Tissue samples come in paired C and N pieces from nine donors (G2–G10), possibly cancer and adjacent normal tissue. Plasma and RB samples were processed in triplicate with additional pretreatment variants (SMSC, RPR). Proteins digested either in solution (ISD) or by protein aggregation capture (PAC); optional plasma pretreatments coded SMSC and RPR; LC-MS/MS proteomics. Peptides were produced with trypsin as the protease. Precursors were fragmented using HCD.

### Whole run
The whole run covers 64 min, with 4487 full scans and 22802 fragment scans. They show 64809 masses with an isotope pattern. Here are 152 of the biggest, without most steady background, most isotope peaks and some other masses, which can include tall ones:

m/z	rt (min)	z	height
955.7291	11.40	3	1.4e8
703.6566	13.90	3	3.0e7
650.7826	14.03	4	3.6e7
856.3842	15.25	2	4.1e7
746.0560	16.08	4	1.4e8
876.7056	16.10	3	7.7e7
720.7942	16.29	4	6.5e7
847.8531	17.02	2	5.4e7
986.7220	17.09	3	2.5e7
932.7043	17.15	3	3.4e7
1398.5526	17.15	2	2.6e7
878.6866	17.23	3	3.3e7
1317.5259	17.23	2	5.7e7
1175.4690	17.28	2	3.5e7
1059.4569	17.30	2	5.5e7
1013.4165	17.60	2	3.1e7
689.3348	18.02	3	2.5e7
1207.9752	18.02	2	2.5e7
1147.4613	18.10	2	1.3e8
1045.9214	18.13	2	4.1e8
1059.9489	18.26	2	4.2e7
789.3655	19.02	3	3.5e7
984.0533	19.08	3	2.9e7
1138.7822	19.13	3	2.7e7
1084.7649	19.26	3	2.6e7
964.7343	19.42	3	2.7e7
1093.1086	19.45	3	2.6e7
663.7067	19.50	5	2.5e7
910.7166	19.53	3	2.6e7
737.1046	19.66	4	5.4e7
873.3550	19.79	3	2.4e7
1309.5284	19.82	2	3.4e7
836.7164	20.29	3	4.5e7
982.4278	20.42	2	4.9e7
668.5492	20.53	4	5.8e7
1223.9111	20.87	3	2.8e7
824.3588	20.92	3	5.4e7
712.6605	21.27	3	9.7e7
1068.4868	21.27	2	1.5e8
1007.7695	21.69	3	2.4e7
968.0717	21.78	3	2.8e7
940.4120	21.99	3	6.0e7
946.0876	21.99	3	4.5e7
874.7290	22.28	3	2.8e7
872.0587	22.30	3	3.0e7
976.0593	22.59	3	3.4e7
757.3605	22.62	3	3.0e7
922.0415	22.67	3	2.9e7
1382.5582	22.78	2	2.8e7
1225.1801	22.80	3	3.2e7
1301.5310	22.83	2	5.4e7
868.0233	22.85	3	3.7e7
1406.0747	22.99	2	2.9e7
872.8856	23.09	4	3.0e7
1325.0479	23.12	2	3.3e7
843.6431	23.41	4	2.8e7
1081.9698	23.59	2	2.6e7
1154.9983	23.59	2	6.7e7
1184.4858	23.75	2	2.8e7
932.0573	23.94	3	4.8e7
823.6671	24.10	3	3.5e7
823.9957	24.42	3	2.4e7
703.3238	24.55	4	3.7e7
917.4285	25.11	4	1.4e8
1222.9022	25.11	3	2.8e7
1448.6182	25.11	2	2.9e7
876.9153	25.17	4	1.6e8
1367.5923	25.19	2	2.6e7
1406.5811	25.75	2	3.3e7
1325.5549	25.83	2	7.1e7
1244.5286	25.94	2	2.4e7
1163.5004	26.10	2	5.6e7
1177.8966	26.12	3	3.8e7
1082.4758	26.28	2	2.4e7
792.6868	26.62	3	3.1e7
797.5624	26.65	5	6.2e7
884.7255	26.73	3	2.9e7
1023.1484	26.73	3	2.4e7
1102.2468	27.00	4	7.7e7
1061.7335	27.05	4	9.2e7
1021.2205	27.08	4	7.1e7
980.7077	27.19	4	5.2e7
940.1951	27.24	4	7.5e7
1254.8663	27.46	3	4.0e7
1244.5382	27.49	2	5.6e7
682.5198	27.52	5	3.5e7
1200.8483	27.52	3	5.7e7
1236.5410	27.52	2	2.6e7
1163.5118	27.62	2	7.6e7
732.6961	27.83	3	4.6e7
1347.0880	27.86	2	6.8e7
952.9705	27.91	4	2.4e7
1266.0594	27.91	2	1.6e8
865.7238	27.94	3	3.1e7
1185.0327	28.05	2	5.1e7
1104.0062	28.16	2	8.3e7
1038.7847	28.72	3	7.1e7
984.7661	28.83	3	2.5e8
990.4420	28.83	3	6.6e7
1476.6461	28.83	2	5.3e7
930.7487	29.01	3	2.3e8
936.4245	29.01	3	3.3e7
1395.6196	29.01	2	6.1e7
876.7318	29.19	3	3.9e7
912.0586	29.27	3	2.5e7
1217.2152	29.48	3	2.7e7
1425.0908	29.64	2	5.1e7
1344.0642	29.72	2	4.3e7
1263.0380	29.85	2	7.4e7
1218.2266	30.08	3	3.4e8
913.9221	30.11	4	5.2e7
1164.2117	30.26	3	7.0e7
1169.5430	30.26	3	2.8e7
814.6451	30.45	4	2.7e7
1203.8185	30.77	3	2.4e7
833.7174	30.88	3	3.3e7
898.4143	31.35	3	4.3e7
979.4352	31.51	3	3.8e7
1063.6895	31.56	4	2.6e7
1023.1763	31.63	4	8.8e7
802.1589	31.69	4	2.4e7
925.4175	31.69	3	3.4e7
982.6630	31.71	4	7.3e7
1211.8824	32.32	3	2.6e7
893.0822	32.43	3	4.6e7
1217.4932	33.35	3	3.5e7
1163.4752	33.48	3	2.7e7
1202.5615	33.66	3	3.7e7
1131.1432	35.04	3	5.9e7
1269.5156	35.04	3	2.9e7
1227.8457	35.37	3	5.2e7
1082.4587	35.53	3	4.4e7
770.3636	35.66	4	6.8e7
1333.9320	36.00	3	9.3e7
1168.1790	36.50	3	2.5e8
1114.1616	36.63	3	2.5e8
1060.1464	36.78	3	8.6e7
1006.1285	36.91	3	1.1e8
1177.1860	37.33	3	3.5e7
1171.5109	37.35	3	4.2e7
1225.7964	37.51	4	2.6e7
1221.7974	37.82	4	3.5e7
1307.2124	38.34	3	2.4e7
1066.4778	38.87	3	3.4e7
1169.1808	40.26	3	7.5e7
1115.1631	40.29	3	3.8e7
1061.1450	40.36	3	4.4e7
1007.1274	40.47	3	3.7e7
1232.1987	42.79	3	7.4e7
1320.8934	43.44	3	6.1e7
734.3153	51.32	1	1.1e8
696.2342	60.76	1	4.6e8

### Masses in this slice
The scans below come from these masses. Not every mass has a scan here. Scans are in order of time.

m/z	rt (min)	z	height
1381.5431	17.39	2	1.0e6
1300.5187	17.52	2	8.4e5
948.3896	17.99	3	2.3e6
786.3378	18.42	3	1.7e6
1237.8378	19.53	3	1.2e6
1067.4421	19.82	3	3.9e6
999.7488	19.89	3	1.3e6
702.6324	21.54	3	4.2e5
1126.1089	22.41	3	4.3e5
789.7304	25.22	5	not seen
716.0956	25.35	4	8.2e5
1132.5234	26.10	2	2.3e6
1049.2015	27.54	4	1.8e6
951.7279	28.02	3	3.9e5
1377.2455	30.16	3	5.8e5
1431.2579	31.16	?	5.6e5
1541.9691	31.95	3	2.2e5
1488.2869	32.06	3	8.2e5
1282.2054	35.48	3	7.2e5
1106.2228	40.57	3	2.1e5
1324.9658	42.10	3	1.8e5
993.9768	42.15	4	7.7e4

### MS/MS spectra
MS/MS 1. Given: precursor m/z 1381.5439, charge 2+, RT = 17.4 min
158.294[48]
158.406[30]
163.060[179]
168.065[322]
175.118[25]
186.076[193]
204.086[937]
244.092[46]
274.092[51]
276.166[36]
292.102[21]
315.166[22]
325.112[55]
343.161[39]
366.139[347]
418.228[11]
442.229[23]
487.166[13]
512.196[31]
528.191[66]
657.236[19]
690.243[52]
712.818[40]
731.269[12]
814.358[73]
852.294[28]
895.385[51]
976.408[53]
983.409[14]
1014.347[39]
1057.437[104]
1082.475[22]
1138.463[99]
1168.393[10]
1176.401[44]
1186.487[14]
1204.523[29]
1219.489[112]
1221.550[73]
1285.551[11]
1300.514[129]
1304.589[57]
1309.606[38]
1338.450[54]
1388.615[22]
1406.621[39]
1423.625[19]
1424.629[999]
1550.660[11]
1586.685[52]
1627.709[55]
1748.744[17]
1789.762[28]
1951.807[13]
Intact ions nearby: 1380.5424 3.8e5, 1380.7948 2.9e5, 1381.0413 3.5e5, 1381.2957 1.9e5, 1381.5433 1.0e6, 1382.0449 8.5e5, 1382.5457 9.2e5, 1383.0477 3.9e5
Suggested sequence: DAGVVC(cam)TNETR, glycosylated (about 1541 Da of glycan, composition uncertain)
Match probability: 0.90
Interpreted peaks:
| m/z | ion |
|---|---|
| 168.07 | ox HexNAc-2H2O |
| 175.12 | y1 |
| 186.08 | ox HexNAc-H2O |
| 204.09 | ox HexNAc |
| 244.09 | b3 |
| 276.17 | y2 |
| 315.17 | a4 |
| 343.16 | b4 |
| 366.14 | ox HexHexNAc |
| 442.23 | b5 |
| 528.19 | ox Hex2HexNAc |
| 712.82 | Y1^2 |
| 814.36 | Y2^2 |
| 895.39 | Y3^2 |
| 976.41 | Y4^2 |
| 1057.44 | Y5^2 |
| 1221.55 | Y0 |
| 1424.63 | Y1 |
| 1627.71 | Y2 |
| 1789.76 | Y3 |
| 1951.81 | Y4 |

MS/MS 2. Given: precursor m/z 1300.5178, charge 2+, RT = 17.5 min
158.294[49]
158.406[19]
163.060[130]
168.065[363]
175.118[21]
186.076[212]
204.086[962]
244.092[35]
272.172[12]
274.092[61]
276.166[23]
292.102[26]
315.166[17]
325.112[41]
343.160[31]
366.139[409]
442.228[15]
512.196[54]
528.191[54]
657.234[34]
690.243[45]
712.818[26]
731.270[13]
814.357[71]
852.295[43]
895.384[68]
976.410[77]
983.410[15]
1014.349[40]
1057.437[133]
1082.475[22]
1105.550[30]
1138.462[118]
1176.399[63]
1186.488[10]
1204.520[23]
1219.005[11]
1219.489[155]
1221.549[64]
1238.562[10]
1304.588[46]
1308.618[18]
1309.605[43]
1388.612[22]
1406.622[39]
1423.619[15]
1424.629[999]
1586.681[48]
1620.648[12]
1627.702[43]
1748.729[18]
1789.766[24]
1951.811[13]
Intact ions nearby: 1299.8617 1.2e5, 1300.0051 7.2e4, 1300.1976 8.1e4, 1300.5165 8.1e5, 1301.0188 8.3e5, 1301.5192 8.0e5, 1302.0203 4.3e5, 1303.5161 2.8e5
Suggested sequence: DAGVVC(cam)TNETR with an N-glycan of about 1378 Da, composition not settled
Match probability: 0.90
Interpreted peaks:
| m/z | ion |
|---|---|
| 168.07 | ox HexNAc-2H2O |
| 175.12 | y1 |
| 186.08 | ox HexNAc-H2O |
| 204.09 | ox HexNAc |
| 244.09 | b3 |
| 276.17 | y2 |
| 315.17 | a4 |
| 343.16 | b4 |
| 366.14 | ox HexHexNAc |
| 442.23 | b5 |
| 528.19 | ox Hex2HexNAc |
| 712.82 | Y1^2 |
| 814.36 | Y2^2 |
| 895.38 | Y3^2 |
| 976.41 | Y4^2 |
| 1057.44 | Y5^2 |
| 1221.55 | Y0 |
| 1424.63 | Y1 |
| 1627.70 | Y2 |
| 1789.77 | Y3 |
| 1951.81 | Y4 |

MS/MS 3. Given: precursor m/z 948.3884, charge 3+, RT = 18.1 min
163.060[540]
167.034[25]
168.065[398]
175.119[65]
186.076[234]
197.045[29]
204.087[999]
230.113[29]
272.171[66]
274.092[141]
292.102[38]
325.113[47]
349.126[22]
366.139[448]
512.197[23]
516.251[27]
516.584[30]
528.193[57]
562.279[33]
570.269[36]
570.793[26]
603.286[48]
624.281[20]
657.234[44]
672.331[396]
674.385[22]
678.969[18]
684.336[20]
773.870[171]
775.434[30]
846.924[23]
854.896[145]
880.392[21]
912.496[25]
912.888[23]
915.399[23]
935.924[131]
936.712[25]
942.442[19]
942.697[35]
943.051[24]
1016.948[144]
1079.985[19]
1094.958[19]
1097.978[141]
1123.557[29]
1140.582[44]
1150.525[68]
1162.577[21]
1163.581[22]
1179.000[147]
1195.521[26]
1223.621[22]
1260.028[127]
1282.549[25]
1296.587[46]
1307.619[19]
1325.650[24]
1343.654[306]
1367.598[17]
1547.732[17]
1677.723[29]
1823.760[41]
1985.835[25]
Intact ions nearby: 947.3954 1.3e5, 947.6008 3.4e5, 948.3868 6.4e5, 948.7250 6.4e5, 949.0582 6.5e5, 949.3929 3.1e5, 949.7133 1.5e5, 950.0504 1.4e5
Suggested sequence: NNHTASILDR plus an N-glycan near 1703 Da; its composition is open
Match probability: 0.90
Interpreted peaks:
| m/z | ion |
|---|---|
| 168.07 | ox HexNAc-2H2O |
| 175.12 | y1 |
| 186.08 | ox HexNAc-H2O |
| 204.09 | ox HexNAc |
| 349.13 | b3-17 |
| 366.14 | ox HexHexNAc |
| 516.25 | Y2^3 |
| 516.58 | Y2^3 iso1 |
| 528.19 | ox Hex2HexNAc |
| 570.27 | Y3^3 |
| 570.79 | Y0^2 |
| 624.28 | Y4^3 |
| 672.33 | Y1^2 |
| 674.39 | y6 |
| 773.87 | Y2^2 |
| 775.43 | y7 |
| 854.90 | Y3^2 |
| 912.50 | y8 |
| 935.92 | Y4^2 |
| 1016.95 | Y5^2 |
| 1140.58 | Y0 |
| 1343.65 | Y1 |

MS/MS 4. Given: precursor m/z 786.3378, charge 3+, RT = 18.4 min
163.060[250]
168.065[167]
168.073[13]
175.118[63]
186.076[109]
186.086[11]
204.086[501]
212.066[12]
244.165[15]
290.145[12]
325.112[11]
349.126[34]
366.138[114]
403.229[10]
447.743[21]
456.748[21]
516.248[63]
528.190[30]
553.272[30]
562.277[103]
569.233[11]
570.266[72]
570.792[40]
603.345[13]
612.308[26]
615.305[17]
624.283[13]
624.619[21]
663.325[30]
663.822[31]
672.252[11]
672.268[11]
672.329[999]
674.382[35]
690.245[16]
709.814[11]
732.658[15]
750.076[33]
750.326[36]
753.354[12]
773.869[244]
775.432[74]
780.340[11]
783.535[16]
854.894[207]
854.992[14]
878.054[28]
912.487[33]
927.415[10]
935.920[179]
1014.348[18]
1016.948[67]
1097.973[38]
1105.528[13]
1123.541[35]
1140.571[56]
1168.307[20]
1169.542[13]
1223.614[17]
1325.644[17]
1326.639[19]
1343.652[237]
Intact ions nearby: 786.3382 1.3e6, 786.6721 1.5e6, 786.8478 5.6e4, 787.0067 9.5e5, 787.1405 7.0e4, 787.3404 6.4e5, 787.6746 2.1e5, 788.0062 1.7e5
Suggested sequence: NN(HexNAc2Hex5)HTASILDR
Match probability: 0.90
Interpreted peaks:
| m/z | ion |
|---|---|
| 168.07 | ox HexNAc-2H2O |
| 175.12 | y1 |
| 186.08 | ox HexNAc-H2O |
| 204.09 | ox HexNAc |
| 212.07 | b2-17 |
| 290.15 | y2 |
| 349.13 | b3-17 |
| 366.14 | ox HexHexNAc |
| 403.23 | y3 |
| 447.74 | y8-18^2 |
| 456.75 | y8^2 |
| 516.25 | Y2^3 |
| 528.19 | ox Hex2HexNAc |
| 570.27 | Y3^3 |
| 570.79 | Y0^2 |
| 603.35 | y5 |
| 624.28 | Y4^3 |
| 624.62 | Y4^3 iso1 |
| 672.33 | Y1^2 |
| 674.38 | y6 |
| 773.87 | Y2^2 |
| 775.43 | y7 |
| 854.89 | Y3^2 |
| 912.49 | y8 |
| 935.92 | Y4^2 |
| 1016.95 | Y5^2 |
| 1140.57 | Y0 |
| 1343.65 | Y1 |

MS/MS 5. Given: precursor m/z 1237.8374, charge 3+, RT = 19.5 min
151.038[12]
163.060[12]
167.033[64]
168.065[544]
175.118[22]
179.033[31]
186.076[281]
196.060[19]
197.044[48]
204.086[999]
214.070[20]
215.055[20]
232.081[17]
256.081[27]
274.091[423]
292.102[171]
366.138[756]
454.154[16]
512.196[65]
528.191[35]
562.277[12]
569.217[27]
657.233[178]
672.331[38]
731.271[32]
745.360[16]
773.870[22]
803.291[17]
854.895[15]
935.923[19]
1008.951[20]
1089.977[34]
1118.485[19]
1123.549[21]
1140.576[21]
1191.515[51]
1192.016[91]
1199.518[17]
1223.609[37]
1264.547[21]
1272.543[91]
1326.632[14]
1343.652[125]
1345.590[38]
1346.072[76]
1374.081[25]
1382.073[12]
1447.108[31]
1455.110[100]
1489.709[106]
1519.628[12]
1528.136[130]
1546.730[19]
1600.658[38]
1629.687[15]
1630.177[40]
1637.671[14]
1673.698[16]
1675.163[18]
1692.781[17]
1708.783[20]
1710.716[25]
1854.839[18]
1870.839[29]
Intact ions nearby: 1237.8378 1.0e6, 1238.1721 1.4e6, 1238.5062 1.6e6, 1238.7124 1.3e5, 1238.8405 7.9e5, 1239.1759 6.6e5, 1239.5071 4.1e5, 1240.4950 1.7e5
Suggested sequence: unassigned

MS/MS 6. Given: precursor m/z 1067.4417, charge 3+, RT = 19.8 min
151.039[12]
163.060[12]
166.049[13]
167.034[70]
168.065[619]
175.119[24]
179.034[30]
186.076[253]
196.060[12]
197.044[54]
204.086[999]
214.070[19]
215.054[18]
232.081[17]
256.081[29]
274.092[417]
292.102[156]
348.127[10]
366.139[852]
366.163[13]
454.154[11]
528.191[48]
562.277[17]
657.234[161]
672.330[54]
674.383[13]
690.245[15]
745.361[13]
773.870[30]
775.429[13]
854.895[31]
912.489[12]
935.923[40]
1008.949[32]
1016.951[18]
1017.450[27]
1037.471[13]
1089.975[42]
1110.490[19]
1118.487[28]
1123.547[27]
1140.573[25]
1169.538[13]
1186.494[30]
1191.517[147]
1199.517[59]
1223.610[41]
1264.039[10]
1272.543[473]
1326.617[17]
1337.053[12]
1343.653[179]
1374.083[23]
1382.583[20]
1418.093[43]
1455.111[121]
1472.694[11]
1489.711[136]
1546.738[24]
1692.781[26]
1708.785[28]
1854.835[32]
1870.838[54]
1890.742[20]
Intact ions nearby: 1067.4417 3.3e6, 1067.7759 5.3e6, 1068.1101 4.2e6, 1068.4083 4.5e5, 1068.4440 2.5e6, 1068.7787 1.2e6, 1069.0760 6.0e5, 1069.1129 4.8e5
Suggested sequence: NN(HexNAc4Hex5Fuc1NeuAc1)HTASILDR
Match probability: 0.90
Interpreted peaks:
| m/z | ion |
|---|---|
| 168.07 | ox HexNAc-2H2O |
| 175.12 | y1 |
| 186.08 | ox HexNAc-H2O |
| 204.09 | ox HexNAc |
| 274.09 | ox NeuAc-H2O |
| 292.10 | ox NeuAc |
| 366.14 | ox HexHexNAc |
| 528.19 | ox Hex2HexNAc |
| 657.23 | ox HexHexNAcNeuAc |
| 672.33 | Y1^2 |
| 674.38 | y6 |
| 745.36 | Y1+Fuc^2 |
| 773.87 | Y2^2 |
| 775.43 | y7 |
| 854.90 | Y3^2 |
| 912.49 | y8 |
| 935.92 | Y4^2 |
| 1016.95 | Y5^2 |
| 1017.45 | Y5^2 iso1 |
| 1140.57 | Y0 |
| 1343.65 | Y1 |
| 1489.71 | Y1+Fuc |
| 1546.74 | Y2 |
| 1692.78 | Y2+Fuc |
| 1708.79 | Y3 |
| 1870.84 | Y4 |

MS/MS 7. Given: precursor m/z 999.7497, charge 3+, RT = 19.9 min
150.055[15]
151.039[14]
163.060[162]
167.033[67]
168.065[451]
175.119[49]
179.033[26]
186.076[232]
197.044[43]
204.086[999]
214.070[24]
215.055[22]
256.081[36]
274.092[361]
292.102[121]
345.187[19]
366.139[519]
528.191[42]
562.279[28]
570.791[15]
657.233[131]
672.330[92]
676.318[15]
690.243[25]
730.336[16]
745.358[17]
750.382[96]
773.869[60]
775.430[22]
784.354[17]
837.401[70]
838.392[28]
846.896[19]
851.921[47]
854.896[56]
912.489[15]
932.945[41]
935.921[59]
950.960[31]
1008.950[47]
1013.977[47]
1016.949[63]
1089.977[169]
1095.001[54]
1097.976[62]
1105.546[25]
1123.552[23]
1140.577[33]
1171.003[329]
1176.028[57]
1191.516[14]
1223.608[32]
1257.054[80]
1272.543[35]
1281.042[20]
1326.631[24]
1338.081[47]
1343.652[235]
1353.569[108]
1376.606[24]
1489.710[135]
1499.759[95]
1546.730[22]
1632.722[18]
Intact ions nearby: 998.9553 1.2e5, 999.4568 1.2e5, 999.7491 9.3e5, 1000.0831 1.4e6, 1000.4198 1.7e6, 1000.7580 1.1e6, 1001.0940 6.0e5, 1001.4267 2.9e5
Suggested sequence: NN(HexNAc3Hex5Fuc1NeuAc1)HTASILDR
Match probability: 0.90
Interpreted peaks:
| m/z | ion |
|---|---|
| 168.07 | ox HexNAc-2H2O |
| 175.12 | y1 |
| 186.08 | ox HexNAc-H2O |
| 204.09 | ox HexNAc |
| 274.09 | ox NeuAc-H2O |
| 292.10 | ox NeuAc |
| 366.14 | ox HexHexNAc |
| 528.19 | ox Hex2HexNAc |
| 570.79 | Y0^2 |
| 657.23 | ox HexHexNAcNeuAc |
| 672.33 | Y1^2 |
| 745.36 | Y1+Fuc^2 |
| 773.87 | Y2^2 |
| 775.43 | y7 |
| 846.90 | Y2+Fuc^2 |
| 854.90 | Y3^2 |
| 912.49 | y8 |
| 935.92 | Y4^2 |
| 1016.95 | Y5^2 |
| 1140.58 | Y0 |
| 1343.65 | Y1 |
| 1489.71 | Y1+Fuc |
| 1546.73 | Y2 |

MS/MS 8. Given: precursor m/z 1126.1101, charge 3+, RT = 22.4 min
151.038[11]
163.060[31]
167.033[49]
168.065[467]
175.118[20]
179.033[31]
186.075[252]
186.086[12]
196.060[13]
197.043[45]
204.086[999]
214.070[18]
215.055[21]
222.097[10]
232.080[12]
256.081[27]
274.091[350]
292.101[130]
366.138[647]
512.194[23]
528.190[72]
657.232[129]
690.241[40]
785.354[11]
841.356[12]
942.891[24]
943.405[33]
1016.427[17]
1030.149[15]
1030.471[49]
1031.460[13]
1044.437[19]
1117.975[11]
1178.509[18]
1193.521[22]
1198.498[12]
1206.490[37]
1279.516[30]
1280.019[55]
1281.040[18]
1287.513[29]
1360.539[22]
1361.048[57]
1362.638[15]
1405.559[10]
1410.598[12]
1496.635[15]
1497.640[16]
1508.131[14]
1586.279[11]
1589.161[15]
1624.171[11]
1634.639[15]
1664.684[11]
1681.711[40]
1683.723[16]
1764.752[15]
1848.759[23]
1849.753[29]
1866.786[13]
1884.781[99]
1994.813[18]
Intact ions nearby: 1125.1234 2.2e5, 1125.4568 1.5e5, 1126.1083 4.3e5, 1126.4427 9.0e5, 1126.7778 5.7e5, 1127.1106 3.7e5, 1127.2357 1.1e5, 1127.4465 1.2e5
Suggested sequence: N(HexNAc3Hex4Fuc1NeuAc1)ASSEYSGTYSC(cam)TVR
Match probability: 0.90
Interpreted peaks:
| m/z | ion |
|---|---|
| 168.07 | ox HexNAc-2H2O |
| 175.12 | y1 |
| 186.08 | ox HexNAc-H2O |
| 186.09 | b2 |
| 204.09 | ox HexNAc |
| 274.09 | ox NeuAc-H2O |
| 292.10 | ox NeuAc |
| 366.14 | ox HexHexNAc |
| 512.19 | ox HexHexNAcFuc |
| 528.19 | ox Hex2HexNAc |
| 657.23 | ox HexHexNAcNeuAc |
| 785.35 | y6 |
| 841.36 | Y0^2 |
| 942.89 | Y1^2 |
| 1030.47 | y9 |
| 1044.44 | Y2^2 |
| 1193.52 | y10 |
| 1206.49 | Y4^2 |
| 1287.51 | Y5^2 |
| 1496.64 | y13 |
| 1497.64 | y13 iso1 |
| 1681.71 | Y0 |
| 1884.78 | Y1 |

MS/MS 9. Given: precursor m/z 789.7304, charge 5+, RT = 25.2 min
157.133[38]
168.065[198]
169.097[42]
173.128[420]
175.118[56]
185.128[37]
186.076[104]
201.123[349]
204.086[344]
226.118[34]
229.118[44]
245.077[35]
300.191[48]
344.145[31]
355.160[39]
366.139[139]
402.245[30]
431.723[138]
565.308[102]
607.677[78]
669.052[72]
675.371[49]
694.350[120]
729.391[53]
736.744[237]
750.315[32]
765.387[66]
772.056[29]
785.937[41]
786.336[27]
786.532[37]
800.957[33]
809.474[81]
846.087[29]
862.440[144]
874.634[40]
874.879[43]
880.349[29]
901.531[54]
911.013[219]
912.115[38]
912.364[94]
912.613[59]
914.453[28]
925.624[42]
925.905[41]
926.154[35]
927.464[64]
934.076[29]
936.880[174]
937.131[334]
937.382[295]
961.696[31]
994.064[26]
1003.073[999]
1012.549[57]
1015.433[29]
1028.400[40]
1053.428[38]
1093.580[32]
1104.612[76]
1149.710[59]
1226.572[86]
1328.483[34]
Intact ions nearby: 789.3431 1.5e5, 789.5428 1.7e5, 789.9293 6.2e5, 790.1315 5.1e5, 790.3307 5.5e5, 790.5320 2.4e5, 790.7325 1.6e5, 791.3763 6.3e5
Suggested sequence: TVVEDDEDEDGDDLLHHHHGSHC(cam)SSSGDPAEYNLR
Match probability: 0.90
Interpreted peaks:
| m/z | ion |
|---|---|
| 173.13 | a2 |
| 175.12 | y1 |
| 201.12 | b2 |
| 300.19 | b3 |
| 344.15 | internal-VED |
| 402.25 | y3 |
| 431.72 | y7^2 |
| 565.31 | y4 |
| 694.35 | y5 |
| 765.39 | y6 |
| 862.44 | y7 |
| 1028.40 | b28^3 |

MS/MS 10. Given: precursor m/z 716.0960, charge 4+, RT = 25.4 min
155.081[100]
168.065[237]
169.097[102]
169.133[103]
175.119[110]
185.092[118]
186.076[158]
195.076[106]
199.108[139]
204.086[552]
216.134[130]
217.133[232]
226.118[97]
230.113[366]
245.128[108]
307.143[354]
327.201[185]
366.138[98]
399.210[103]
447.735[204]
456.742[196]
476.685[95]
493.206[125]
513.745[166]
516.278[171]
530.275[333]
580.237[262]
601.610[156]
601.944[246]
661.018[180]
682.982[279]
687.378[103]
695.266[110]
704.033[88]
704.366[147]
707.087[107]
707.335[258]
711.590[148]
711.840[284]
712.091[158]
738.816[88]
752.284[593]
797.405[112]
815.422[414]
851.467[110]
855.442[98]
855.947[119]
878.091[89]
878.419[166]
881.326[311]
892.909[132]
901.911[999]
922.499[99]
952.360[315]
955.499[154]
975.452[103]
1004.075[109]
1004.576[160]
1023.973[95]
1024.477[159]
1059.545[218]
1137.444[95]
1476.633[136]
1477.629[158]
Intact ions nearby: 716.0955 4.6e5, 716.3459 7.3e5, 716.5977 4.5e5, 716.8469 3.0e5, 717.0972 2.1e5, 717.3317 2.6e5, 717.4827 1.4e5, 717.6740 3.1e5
Suggested sequence: TQSKPVSSPFPTKPLEGQAEGDSGEC(cam)K
Match probability: 0.99
Interpreted peaks:
| m/z | ion |
|---|---|
| 185.09 | internal-SP |
| 199.11 | internal-PT |
| 216.13 | internal-SK |
| 217.13 | internal-PF-28 |
| 230.11 | b2 |
| 245.13 | internal-PF |
| 307.14 | y2 |
| 327.20 | internal-PTK |
| 399.21 | b8-18^2 |
| 447.74 | b9-18^2 |
| 456.74 | b9^2 |
| 476.69 | y9^2 |
| 493.21 | y4 |
| 530.28 | b10^2 |
| 580.24 | y5 |
| 601.61 | y17^3 |
| 601.94 | y17^3 iso1 |
| 661.02 | b19^3 |
| 682.98 | y19^3 |
| 695.27 | y6 |
| 704.03 | b20^3 |
| 704.37 | b20^3 iso1 |
| 711.59 | precursor-18^4 |
| 711.84 | precursor-17^4 |
| 712.09 | precursor-17^4 iso1 |
| 738.82 | y14^2 |
| 752.28 | y7 |
| 797.41 | b8-18 |
| 815.42 | b8 |
| 878.09 | y25^3 |
| 878.42 | y25^3 iso1 |
| 881.33 | y8 |
| 892.91 | y17-18^2 |
| 901.91 | y17^2 |
| 952.36 | y9 |
| 955.50 | b18^2 |
| 975.45 | y18^2 |
| 1023.97 | y19^2 |
| 1024.48 | y19^2 iso1 |
| 1059.55 | b10 |
| 1137.44 | y11 |
| 1476.63 | y14 |
| 1477.63 | y14 iso1 |

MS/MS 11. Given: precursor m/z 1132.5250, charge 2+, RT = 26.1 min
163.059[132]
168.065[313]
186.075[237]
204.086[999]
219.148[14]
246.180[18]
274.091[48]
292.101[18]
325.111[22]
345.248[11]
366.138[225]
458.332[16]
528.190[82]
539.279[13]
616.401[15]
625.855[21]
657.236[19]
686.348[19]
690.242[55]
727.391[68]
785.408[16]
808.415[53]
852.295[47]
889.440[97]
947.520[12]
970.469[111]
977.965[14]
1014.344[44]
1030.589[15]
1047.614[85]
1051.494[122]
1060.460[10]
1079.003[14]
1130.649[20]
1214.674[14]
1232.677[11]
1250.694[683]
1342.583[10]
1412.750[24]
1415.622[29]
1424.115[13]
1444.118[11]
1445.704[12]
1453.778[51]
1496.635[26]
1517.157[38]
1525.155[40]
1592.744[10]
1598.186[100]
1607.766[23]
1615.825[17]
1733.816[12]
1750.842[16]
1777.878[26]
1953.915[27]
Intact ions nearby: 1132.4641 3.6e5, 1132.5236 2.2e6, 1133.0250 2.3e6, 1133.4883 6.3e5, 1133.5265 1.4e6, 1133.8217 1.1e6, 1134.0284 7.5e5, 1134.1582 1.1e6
Suggested sequence: VFANGTLVVK carrying about 1216 Da of N-glycan of unsettled composition
Match probability: 0.90
Interpreted peaks:
| m/z | ion |
|---|---|
| 168.07 | ox HexNAc-2H2O |
| 186.08 | ox HexNAc-H2O |
| 204.09 | ox HexNAc |
| 219.15 | a2 |
| 246.18 | y2 |
| 345.25 | y3 |
| 366.14 | ox HexHexNAc |
| 458.33 | y4 |
| 528.19 | ox Hex2HexNAc |
| 616.40 | y6 |
| 625.86 | Y1^2 |
| 686.35 | b7-17 |
| 727.39 | Y2^2 |
| 785.41 | b8-17 |
| 808.42 | Y3^2 |
| 889.44 | Y4^2 |
| 970.47 | Y5^2 |
| 1047.61 | Y0 |
| 1250.69 | Y1 |
| 1453.78 | Y2 |
| 1615.83 | Y3 |
| 1777.88 | Y4 |

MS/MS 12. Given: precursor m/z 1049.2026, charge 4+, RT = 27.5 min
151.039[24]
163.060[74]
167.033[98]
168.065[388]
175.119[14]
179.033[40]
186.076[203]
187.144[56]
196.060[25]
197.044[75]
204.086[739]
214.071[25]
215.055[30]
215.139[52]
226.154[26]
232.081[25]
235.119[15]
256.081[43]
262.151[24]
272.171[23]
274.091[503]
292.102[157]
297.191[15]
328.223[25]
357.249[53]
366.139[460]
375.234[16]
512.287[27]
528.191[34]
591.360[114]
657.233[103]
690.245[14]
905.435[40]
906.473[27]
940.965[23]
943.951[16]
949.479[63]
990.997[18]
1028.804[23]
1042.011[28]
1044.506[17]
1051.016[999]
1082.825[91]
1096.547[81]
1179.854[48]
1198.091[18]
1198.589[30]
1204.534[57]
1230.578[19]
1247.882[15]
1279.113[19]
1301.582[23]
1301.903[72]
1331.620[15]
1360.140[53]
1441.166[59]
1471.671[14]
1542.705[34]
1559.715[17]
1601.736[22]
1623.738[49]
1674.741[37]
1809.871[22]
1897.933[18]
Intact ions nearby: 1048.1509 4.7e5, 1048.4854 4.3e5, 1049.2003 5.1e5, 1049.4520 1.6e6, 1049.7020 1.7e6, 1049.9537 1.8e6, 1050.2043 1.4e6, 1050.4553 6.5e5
Suggested sequence: TILVDNNTWNNTHISR with an N-glycan of about 2296 Da, composition not settled
Match probability: 0.90
Interpreted peaks:
| m/z | ion |
|---|---|
| 168.07 | ox HexNAc-2H2O |
| 175.12 | y1 |
| 186.08 | ox HexNAc-H2O |
| 187.14 | a2 |
| 204.09 | ox HexNAc |
| 215.14 | b2 |
| 262.15 | y2 |
| 328.22 | b3 |
| 366.14 | ox HexHexNAc |
| 375.23 | y3 |
| 528.19 | ox Hex2HexNAc |
| 949.48 | Y0^2 |
| 1051.02 | Y1^2 |
| 1471.67 | y12 |
| 1897.93 | Y0 |

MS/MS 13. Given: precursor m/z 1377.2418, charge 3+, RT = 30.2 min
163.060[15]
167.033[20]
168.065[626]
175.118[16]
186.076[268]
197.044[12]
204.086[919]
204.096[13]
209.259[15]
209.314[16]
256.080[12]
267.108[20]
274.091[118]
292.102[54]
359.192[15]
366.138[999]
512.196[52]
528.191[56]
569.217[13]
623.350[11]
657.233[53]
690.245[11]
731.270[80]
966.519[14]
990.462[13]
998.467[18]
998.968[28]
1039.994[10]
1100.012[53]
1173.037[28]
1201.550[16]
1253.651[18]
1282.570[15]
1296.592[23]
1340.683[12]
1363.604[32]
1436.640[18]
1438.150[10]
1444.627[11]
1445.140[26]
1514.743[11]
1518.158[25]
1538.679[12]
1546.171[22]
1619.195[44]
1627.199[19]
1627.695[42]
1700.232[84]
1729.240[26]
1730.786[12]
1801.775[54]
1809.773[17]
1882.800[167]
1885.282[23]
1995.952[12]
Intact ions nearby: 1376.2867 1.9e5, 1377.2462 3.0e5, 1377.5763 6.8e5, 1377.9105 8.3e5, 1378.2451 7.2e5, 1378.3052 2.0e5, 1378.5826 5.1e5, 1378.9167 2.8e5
Suggested sequence: HENTSSSPIQYEFSLTR with an N-glycan of about 2134 Da, composition not settled
Match probability: 0.90
Interpreted peaks:
| m/z | ion |
|---|---|
| 168.07 | ox HexNAc-2H2O |
| 175.12 | y1 |
| 186.08 | ox HexNAc-H2O |
| 204.09 | ox HexNAc |
| 267.11 | b2 |
| 366.14 | ox HexHexNAc |
| 512.20 | ox HexHexNAcFuc |
| 528.19 | ox Hex2HexNAc |
| 623.35 | y5 |
| 998.47 | Y0^2 |
| 998.97 | Y0^2 iso1 |
| 1100.01 | Y1^2 |
| 1173.04 | Y1+Fuc^2 |
| 1201.55 | Y2^2 |
| 1253.65 | y10 |
| 1282.57 | Y3^2 |
| 1340.68 | y11 |
| 1363.60 | Y4^2 |
| 1444.63 | Y5^2 |
| 1445.14 | Y5^2 iso1 |
| 1514.74 | y13 |
| 1995.95 | Y0 |

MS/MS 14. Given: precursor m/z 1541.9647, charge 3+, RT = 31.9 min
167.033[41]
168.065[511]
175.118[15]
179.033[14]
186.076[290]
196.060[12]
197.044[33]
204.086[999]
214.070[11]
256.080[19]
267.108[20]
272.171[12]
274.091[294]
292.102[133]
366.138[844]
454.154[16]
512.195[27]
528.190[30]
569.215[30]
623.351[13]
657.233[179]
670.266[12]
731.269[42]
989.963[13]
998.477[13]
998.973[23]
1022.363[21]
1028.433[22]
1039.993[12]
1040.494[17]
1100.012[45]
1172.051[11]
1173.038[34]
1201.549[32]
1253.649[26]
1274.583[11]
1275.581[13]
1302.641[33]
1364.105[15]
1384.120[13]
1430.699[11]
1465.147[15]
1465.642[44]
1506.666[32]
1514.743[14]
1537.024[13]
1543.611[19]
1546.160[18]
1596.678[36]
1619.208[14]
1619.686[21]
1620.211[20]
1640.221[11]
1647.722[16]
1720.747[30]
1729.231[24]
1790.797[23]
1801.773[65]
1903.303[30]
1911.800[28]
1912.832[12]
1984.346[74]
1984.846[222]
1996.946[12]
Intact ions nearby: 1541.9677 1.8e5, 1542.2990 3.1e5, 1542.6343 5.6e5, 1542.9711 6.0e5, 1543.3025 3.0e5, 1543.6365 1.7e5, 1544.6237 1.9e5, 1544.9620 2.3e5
Suggested sequence: HEN(HexNAc6Hex6Fuc1NeuAc1)TSSSPIQYEFSLTR
Match probability: 0.90
Interpreted peaks:
| m/z | ion |
|---|---|
| 168.07 | ox HexNAc-2H2O |
| 175.12 | y1 |
| 186.08 | ox HexNAc-H2O |
| 204.09 | ox HexNAc |
| 267.11 | b2 |
| 274.09 | ox NeuAc-H2O |
| 292.10 | ox NeuAc |
| 366.14 | ox HexHexNAc |
| 512.20 | ox HexHexNAcFuc |
| 528.19 | ox Hex2HexNAc |
| 623.35 | y5 |
| 657.23 | ox HexHexNAcNeuAc |
| 998.48 | Y0^2 |
| 998.97 | Y0^2 iso1 |
| 1100.01 | Y1^2 |
| 1173.04 | Y1+Fuc^2 |
| 1201.55 | Y2^2 |
| 1253.65 | y10 |
| 1274.58 | Y2+Fuc^2 |
| 1514.74 | y13 |

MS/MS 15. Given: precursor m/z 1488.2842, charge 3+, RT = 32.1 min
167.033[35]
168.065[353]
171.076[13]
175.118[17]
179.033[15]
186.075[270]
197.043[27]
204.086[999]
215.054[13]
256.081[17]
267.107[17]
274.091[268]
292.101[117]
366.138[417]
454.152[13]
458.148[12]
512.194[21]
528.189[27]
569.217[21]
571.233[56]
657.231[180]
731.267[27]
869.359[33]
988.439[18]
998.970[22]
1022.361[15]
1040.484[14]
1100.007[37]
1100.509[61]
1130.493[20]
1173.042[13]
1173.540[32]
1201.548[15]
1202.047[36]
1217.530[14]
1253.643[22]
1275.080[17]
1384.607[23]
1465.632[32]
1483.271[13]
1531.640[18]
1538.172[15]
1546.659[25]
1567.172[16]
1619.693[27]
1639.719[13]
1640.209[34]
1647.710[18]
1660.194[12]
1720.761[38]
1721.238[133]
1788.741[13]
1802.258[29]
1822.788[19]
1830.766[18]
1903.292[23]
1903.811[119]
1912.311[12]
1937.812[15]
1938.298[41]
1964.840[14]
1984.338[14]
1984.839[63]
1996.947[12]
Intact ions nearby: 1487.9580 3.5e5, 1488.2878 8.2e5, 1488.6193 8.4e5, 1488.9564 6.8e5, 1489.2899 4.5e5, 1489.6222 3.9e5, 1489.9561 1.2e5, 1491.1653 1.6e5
Suggested sequence: HEN(HexNAc6Hex5Fuc1NeuAc1)TSSSPIQYEFSLTR picked at isotope +1
Match probability: 0.90
Interpreted peaks:
| m/z | ion |
|---|---|
| 168.07 | ox HexNAc-2H2O |
| 175.12 | y1 |
| 186.08 | ox HexNAc-H2O |
| 204.09 | ox HexNAc |
| 267.11 | b2 |
| 274.09 | ox NeuAc-H2O |
| 292.10 | ox NeuAc |
| 366.14 | ox HexHexNAc |
| 512.19 | ox HexHexNAcFuc |
| 528.19 | ox Hex2HexNAc |
| 657.23 | ox HexHexNAcNeuAc |
| 1100.01 | Y1^2 |
| 1100.51 | Y1^2 iso1 |
| 1173.04 | Y1+Fuc^2 |
| 1173.54 | Y1+Fuc^2 iso1 |
| 1201.55 | Y2^2 |
| 1202.05 | Y2^2 iso1 |
| 1253.64 | y10 |
| 1720.76 | b15 |

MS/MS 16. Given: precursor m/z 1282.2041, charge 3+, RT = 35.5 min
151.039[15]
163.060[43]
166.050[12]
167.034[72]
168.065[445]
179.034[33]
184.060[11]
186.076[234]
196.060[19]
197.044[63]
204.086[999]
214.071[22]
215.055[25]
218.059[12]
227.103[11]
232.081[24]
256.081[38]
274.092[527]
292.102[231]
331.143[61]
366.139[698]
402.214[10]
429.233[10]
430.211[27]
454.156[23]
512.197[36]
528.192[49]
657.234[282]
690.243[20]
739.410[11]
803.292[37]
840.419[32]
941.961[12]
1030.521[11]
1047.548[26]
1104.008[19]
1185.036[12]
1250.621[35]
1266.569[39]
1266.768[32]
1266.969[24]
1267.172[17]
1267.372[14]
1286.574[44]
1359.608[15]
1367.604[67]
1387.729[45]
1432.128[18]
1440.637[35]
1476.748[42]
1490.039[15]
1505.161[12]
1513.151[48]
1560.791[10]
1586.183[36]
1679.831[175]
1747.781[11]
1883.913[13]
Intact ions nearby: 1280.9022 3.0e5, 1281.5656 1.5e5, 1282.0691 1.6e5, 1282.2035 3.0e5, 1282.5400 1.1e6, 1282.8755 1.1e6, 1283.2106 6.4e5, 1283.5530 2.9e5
Suggested sequence: C(cam)GLVPVLAENYNK, glycosylated (about 2368 Da of glycan, composition uncertain)
Match probability: 0.90
Interpreted peaks:
| m/z | ion |
|---|---|
| 168.07 | ox HexNAc-2H2O |
| 186.08 | ox HexNAc-H2O |
| 204.09 | ox HexNAc |
| 218.06 | b2 |
| 274.09 | ox NeuAc-H2O |
| 292.10 | ox NeuAc |
| 331.14 | b3 |
| 366.14 | ox HexHexNAc |
| 402.21 | a4 |
| 430.21 | b4 |
| 512.20 | ox HexHexNAcFuc |
| 528.19 | ox Hex2HexNAc |
| 657.23 | ox HexHexNAcNeuAc |
| 739.41 | b7 |
| 840.42 | Y1^2 |
| 941.96 | Y2^2 |
| 1030.52 | y9-17 |
| 1047.55 | y9 |
| 1104.01 | Y4^2 |
| 1185.04 | Y5^2 |
| 1476.75 | Y0 |
| 1679.83 | Y1 |

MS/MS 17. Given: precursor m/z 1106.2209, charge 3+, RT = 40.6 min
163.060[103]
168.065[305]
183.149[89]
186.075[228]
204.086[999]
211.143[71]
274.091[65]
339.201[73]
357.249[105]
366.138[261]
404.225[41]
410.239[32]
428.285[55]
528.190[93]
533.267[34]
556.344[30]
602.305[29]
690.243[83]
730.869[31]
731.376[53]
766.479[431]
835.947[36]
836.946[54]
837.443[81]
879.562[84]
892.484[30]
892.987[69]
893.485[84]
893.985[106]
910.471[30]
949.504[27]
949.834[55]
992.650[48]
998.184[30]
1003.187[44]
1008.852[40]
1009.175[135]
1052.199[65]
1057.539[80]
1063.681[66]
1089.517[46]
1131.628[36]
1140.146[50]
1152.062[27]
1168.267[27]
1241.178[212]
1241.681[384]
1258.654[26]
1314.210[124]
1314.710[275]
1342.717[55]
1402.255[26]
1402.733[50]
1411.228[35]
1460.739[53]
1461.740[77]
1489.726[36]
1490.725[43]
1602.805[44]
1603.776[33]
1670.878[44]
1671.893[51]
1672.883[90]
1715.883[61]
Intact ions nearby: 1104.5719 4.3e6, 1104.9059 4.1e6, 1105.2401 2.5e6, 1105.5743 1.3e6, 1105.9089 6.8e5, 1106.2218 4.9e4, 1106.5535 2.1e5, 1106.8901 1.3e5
Suggested sequence: IYSN(HexNAc2Hex3Fuc1)HSALESLALIPLQAPLK
Match probability: 0.90
Interpreted peaks:
| m/z | ion |
|---|---|
| 168.07 | ox HexNAc-2H2O |
| 183.15 | internal-IP-28 |
| 186.08 | ox HexNAc-H2O |
| 204.09 | ox HexNAc |
| 211.14 | internal-IP |
| 339.20 | internal-PLQ |
| 357.25 | y3 |
| 366.14 | ox HexHexNAc |
| 410.24 | internal-PLQA |
| 428.29 | y4 |
| 528.19 | ox Hex2HexNAc |
| 556.34 | y5 |
| 766.48 | y7 |
| 879.56 | y8 |
| 949.50 | Y3^3 |
| 949.83 | Y3^3 iso1 |
| 992.65 | y9 |
| 1057.54 | Y5^3 |
| 1063.68 | y10 |
| 1241.18 | Y1^2 |
| 1241.68 | Y1^2 iso1 |
| 1314.21 | Y1+Fuc^2 |
| 1314.71 | Y1+Fuc^2 iso1 |
| 1342.72 | Y2^2 |

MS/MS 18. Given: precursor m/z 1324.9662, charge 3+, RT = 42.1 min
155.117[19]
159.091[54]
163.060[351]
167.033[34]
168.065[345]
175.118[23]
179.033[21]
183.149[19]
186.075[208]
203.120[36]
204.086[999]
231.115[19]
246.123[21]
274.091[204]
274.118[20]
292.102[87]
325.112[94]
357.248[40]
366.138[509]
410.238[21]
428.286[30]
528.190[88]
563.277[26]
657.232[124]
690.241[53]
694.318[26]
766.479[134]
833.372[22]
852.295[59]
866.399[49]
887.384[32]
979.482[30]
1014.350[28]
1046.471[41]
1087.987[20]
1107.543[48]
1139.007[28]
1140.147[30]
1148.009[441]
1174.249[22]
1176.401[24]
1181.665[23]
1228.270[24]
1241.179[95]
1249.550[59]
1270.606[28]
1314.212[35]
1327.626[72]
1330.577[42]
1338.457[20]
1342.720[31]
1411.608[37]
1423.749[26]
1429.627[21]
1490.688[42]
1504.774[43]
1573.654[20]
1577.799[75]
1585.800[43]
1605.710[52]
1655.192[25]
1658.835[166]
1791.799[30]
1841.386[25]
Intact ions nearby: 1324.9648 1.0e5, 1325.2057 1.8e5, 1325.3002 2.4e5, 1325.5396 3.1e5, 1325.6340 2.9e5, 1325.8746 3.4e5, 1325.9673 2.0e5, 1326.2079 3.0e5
Suggested sequence: not identified

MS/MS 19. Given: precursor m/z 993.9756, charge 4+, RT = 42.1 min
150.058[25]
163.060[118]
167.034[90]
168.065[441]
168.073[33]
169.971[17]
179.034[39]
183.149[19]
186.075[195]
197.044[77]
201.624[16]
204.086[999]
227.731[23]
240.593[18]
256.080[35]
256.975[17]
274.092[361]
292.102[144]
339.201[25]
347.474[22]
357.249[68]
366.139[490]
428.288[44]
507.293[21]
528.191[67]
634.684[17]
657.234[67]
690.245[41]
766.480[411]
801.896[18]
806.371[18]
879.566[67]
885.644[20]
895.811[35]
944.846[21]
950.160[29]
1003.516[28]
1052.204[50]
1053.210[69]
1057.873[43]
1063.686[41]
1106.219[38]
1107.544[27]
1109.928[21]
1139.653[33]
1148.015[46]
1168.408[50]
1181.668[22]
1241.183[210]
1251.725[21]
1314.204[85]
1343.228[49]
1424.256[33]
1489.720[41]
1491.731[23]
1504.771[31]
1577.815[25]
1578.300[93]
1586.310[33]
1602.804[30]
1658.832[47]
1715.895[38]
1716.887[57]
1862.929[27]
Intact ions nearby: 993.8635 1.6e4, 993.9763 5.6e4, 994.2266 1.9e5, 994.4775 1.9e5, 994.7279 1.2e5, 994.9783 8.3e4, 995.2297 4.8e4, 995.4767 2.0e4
Suggested sequence: IYSN(HexNAc3Hex4Fuc1NeuAc1)HSALESLALIPLQAPLK
Match probability: 0.90
Interpreted peaks:
| m/z | ion |
|---|---|
| 168.07 | ox HexNAc-2H2O |
| 186.08 | ox HexNAc-H2O |
| 204.09 | ox HexNAc |
| 274.09 | ox NeuAc-H2O |
| 292.10 | ox NeuAc |
| 339.20 | internal-PLQ |
| 357.25 | y3 |
| 366.14 | ox HexHexNAc |
| 428.29 | y4 |
| 507.29 | internal-PLQAP |
| 528.19 | ox Hex2HexNAc |
| 657.23 | ox HexHexNAcNeuAc |
| 766.48 | y7 |
| 879.57 | y8 |
| 1003.52 | Y4^3 |
| 1063.69 | y10 |
| 1241.18 | Y1^2 |
| 1314.20 | Y1+Fuc^2 |
| 1504.77 | Y4^2 |

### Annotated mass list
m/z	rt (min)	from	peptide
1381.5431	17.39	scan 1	DAGVVC(cam)TNETR, glycosylated (about 1541 Da of glycan, composition uncertain)
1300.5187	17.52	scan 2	DAGVVC(cam)TNETR carrying about 1378 Da of N-glycan of unsettled composition
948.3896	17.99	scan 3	NNHTASILDR carrying about 1703 Da of N-glycan of unsettled composition
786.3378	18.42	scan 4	NN(HexNAc2Hex5)HTASILDR
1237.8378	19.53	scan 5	no label
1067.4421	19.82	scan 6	NN(HexNAc4Hex5Fuc1NeuAc1)HTASILDR
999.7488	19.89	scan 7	NN(HexNAc3Hex5Fuc1NeuAc1)HTASILDR
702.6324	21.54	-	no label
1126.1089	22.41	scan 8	N(HexNAc3Hex4Fuc1NeuAc1)ASSEYSGTYSC(cam)TVR
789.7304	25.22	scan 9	TVVEDDEDEDGDDLLHHHHGSHC(cam)SSSGDPAEYNLR
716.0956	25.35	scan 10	TQSKPVSSPFPTKPLEGQAEGDSGEC(cam)K
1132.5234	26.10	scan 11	VFANGTLVVK plus an N-glycan near 1216 Da; its composition is open
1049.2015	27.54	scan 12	TILVDNNTWNNTHISR plus an N-glycan near 2296 Da; its composition is open
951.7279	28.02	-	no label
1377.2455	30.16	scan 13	HENTSSSPIQYEFSLTR carrying about 2134 Da of N-glycan of unsettled composition
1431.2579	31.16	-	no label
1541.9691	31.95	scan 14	HEN(HexNAc6Hex6Fuc1NeuAc1)TSSSPIQYEFSLTR
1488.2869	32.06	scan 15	HEN(HexNAc6Hex5Fuc1NeuAc1)TSSSPIQYEFSLTR picked at isotope +1
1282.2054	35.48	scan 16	C(cam)GLVPVLAENYNK plus an N-glycan near 2368 Da; its composition is open
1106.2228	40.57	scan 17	IYSN(HexNAc2Hex3Fuc1)HSALESLALIPLQAPLK
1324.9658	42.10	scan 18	no label
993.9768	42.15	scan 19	IYSN(HexNAc3Hex4Fuc1NeuAc1)HSALESLALIPLQAPLK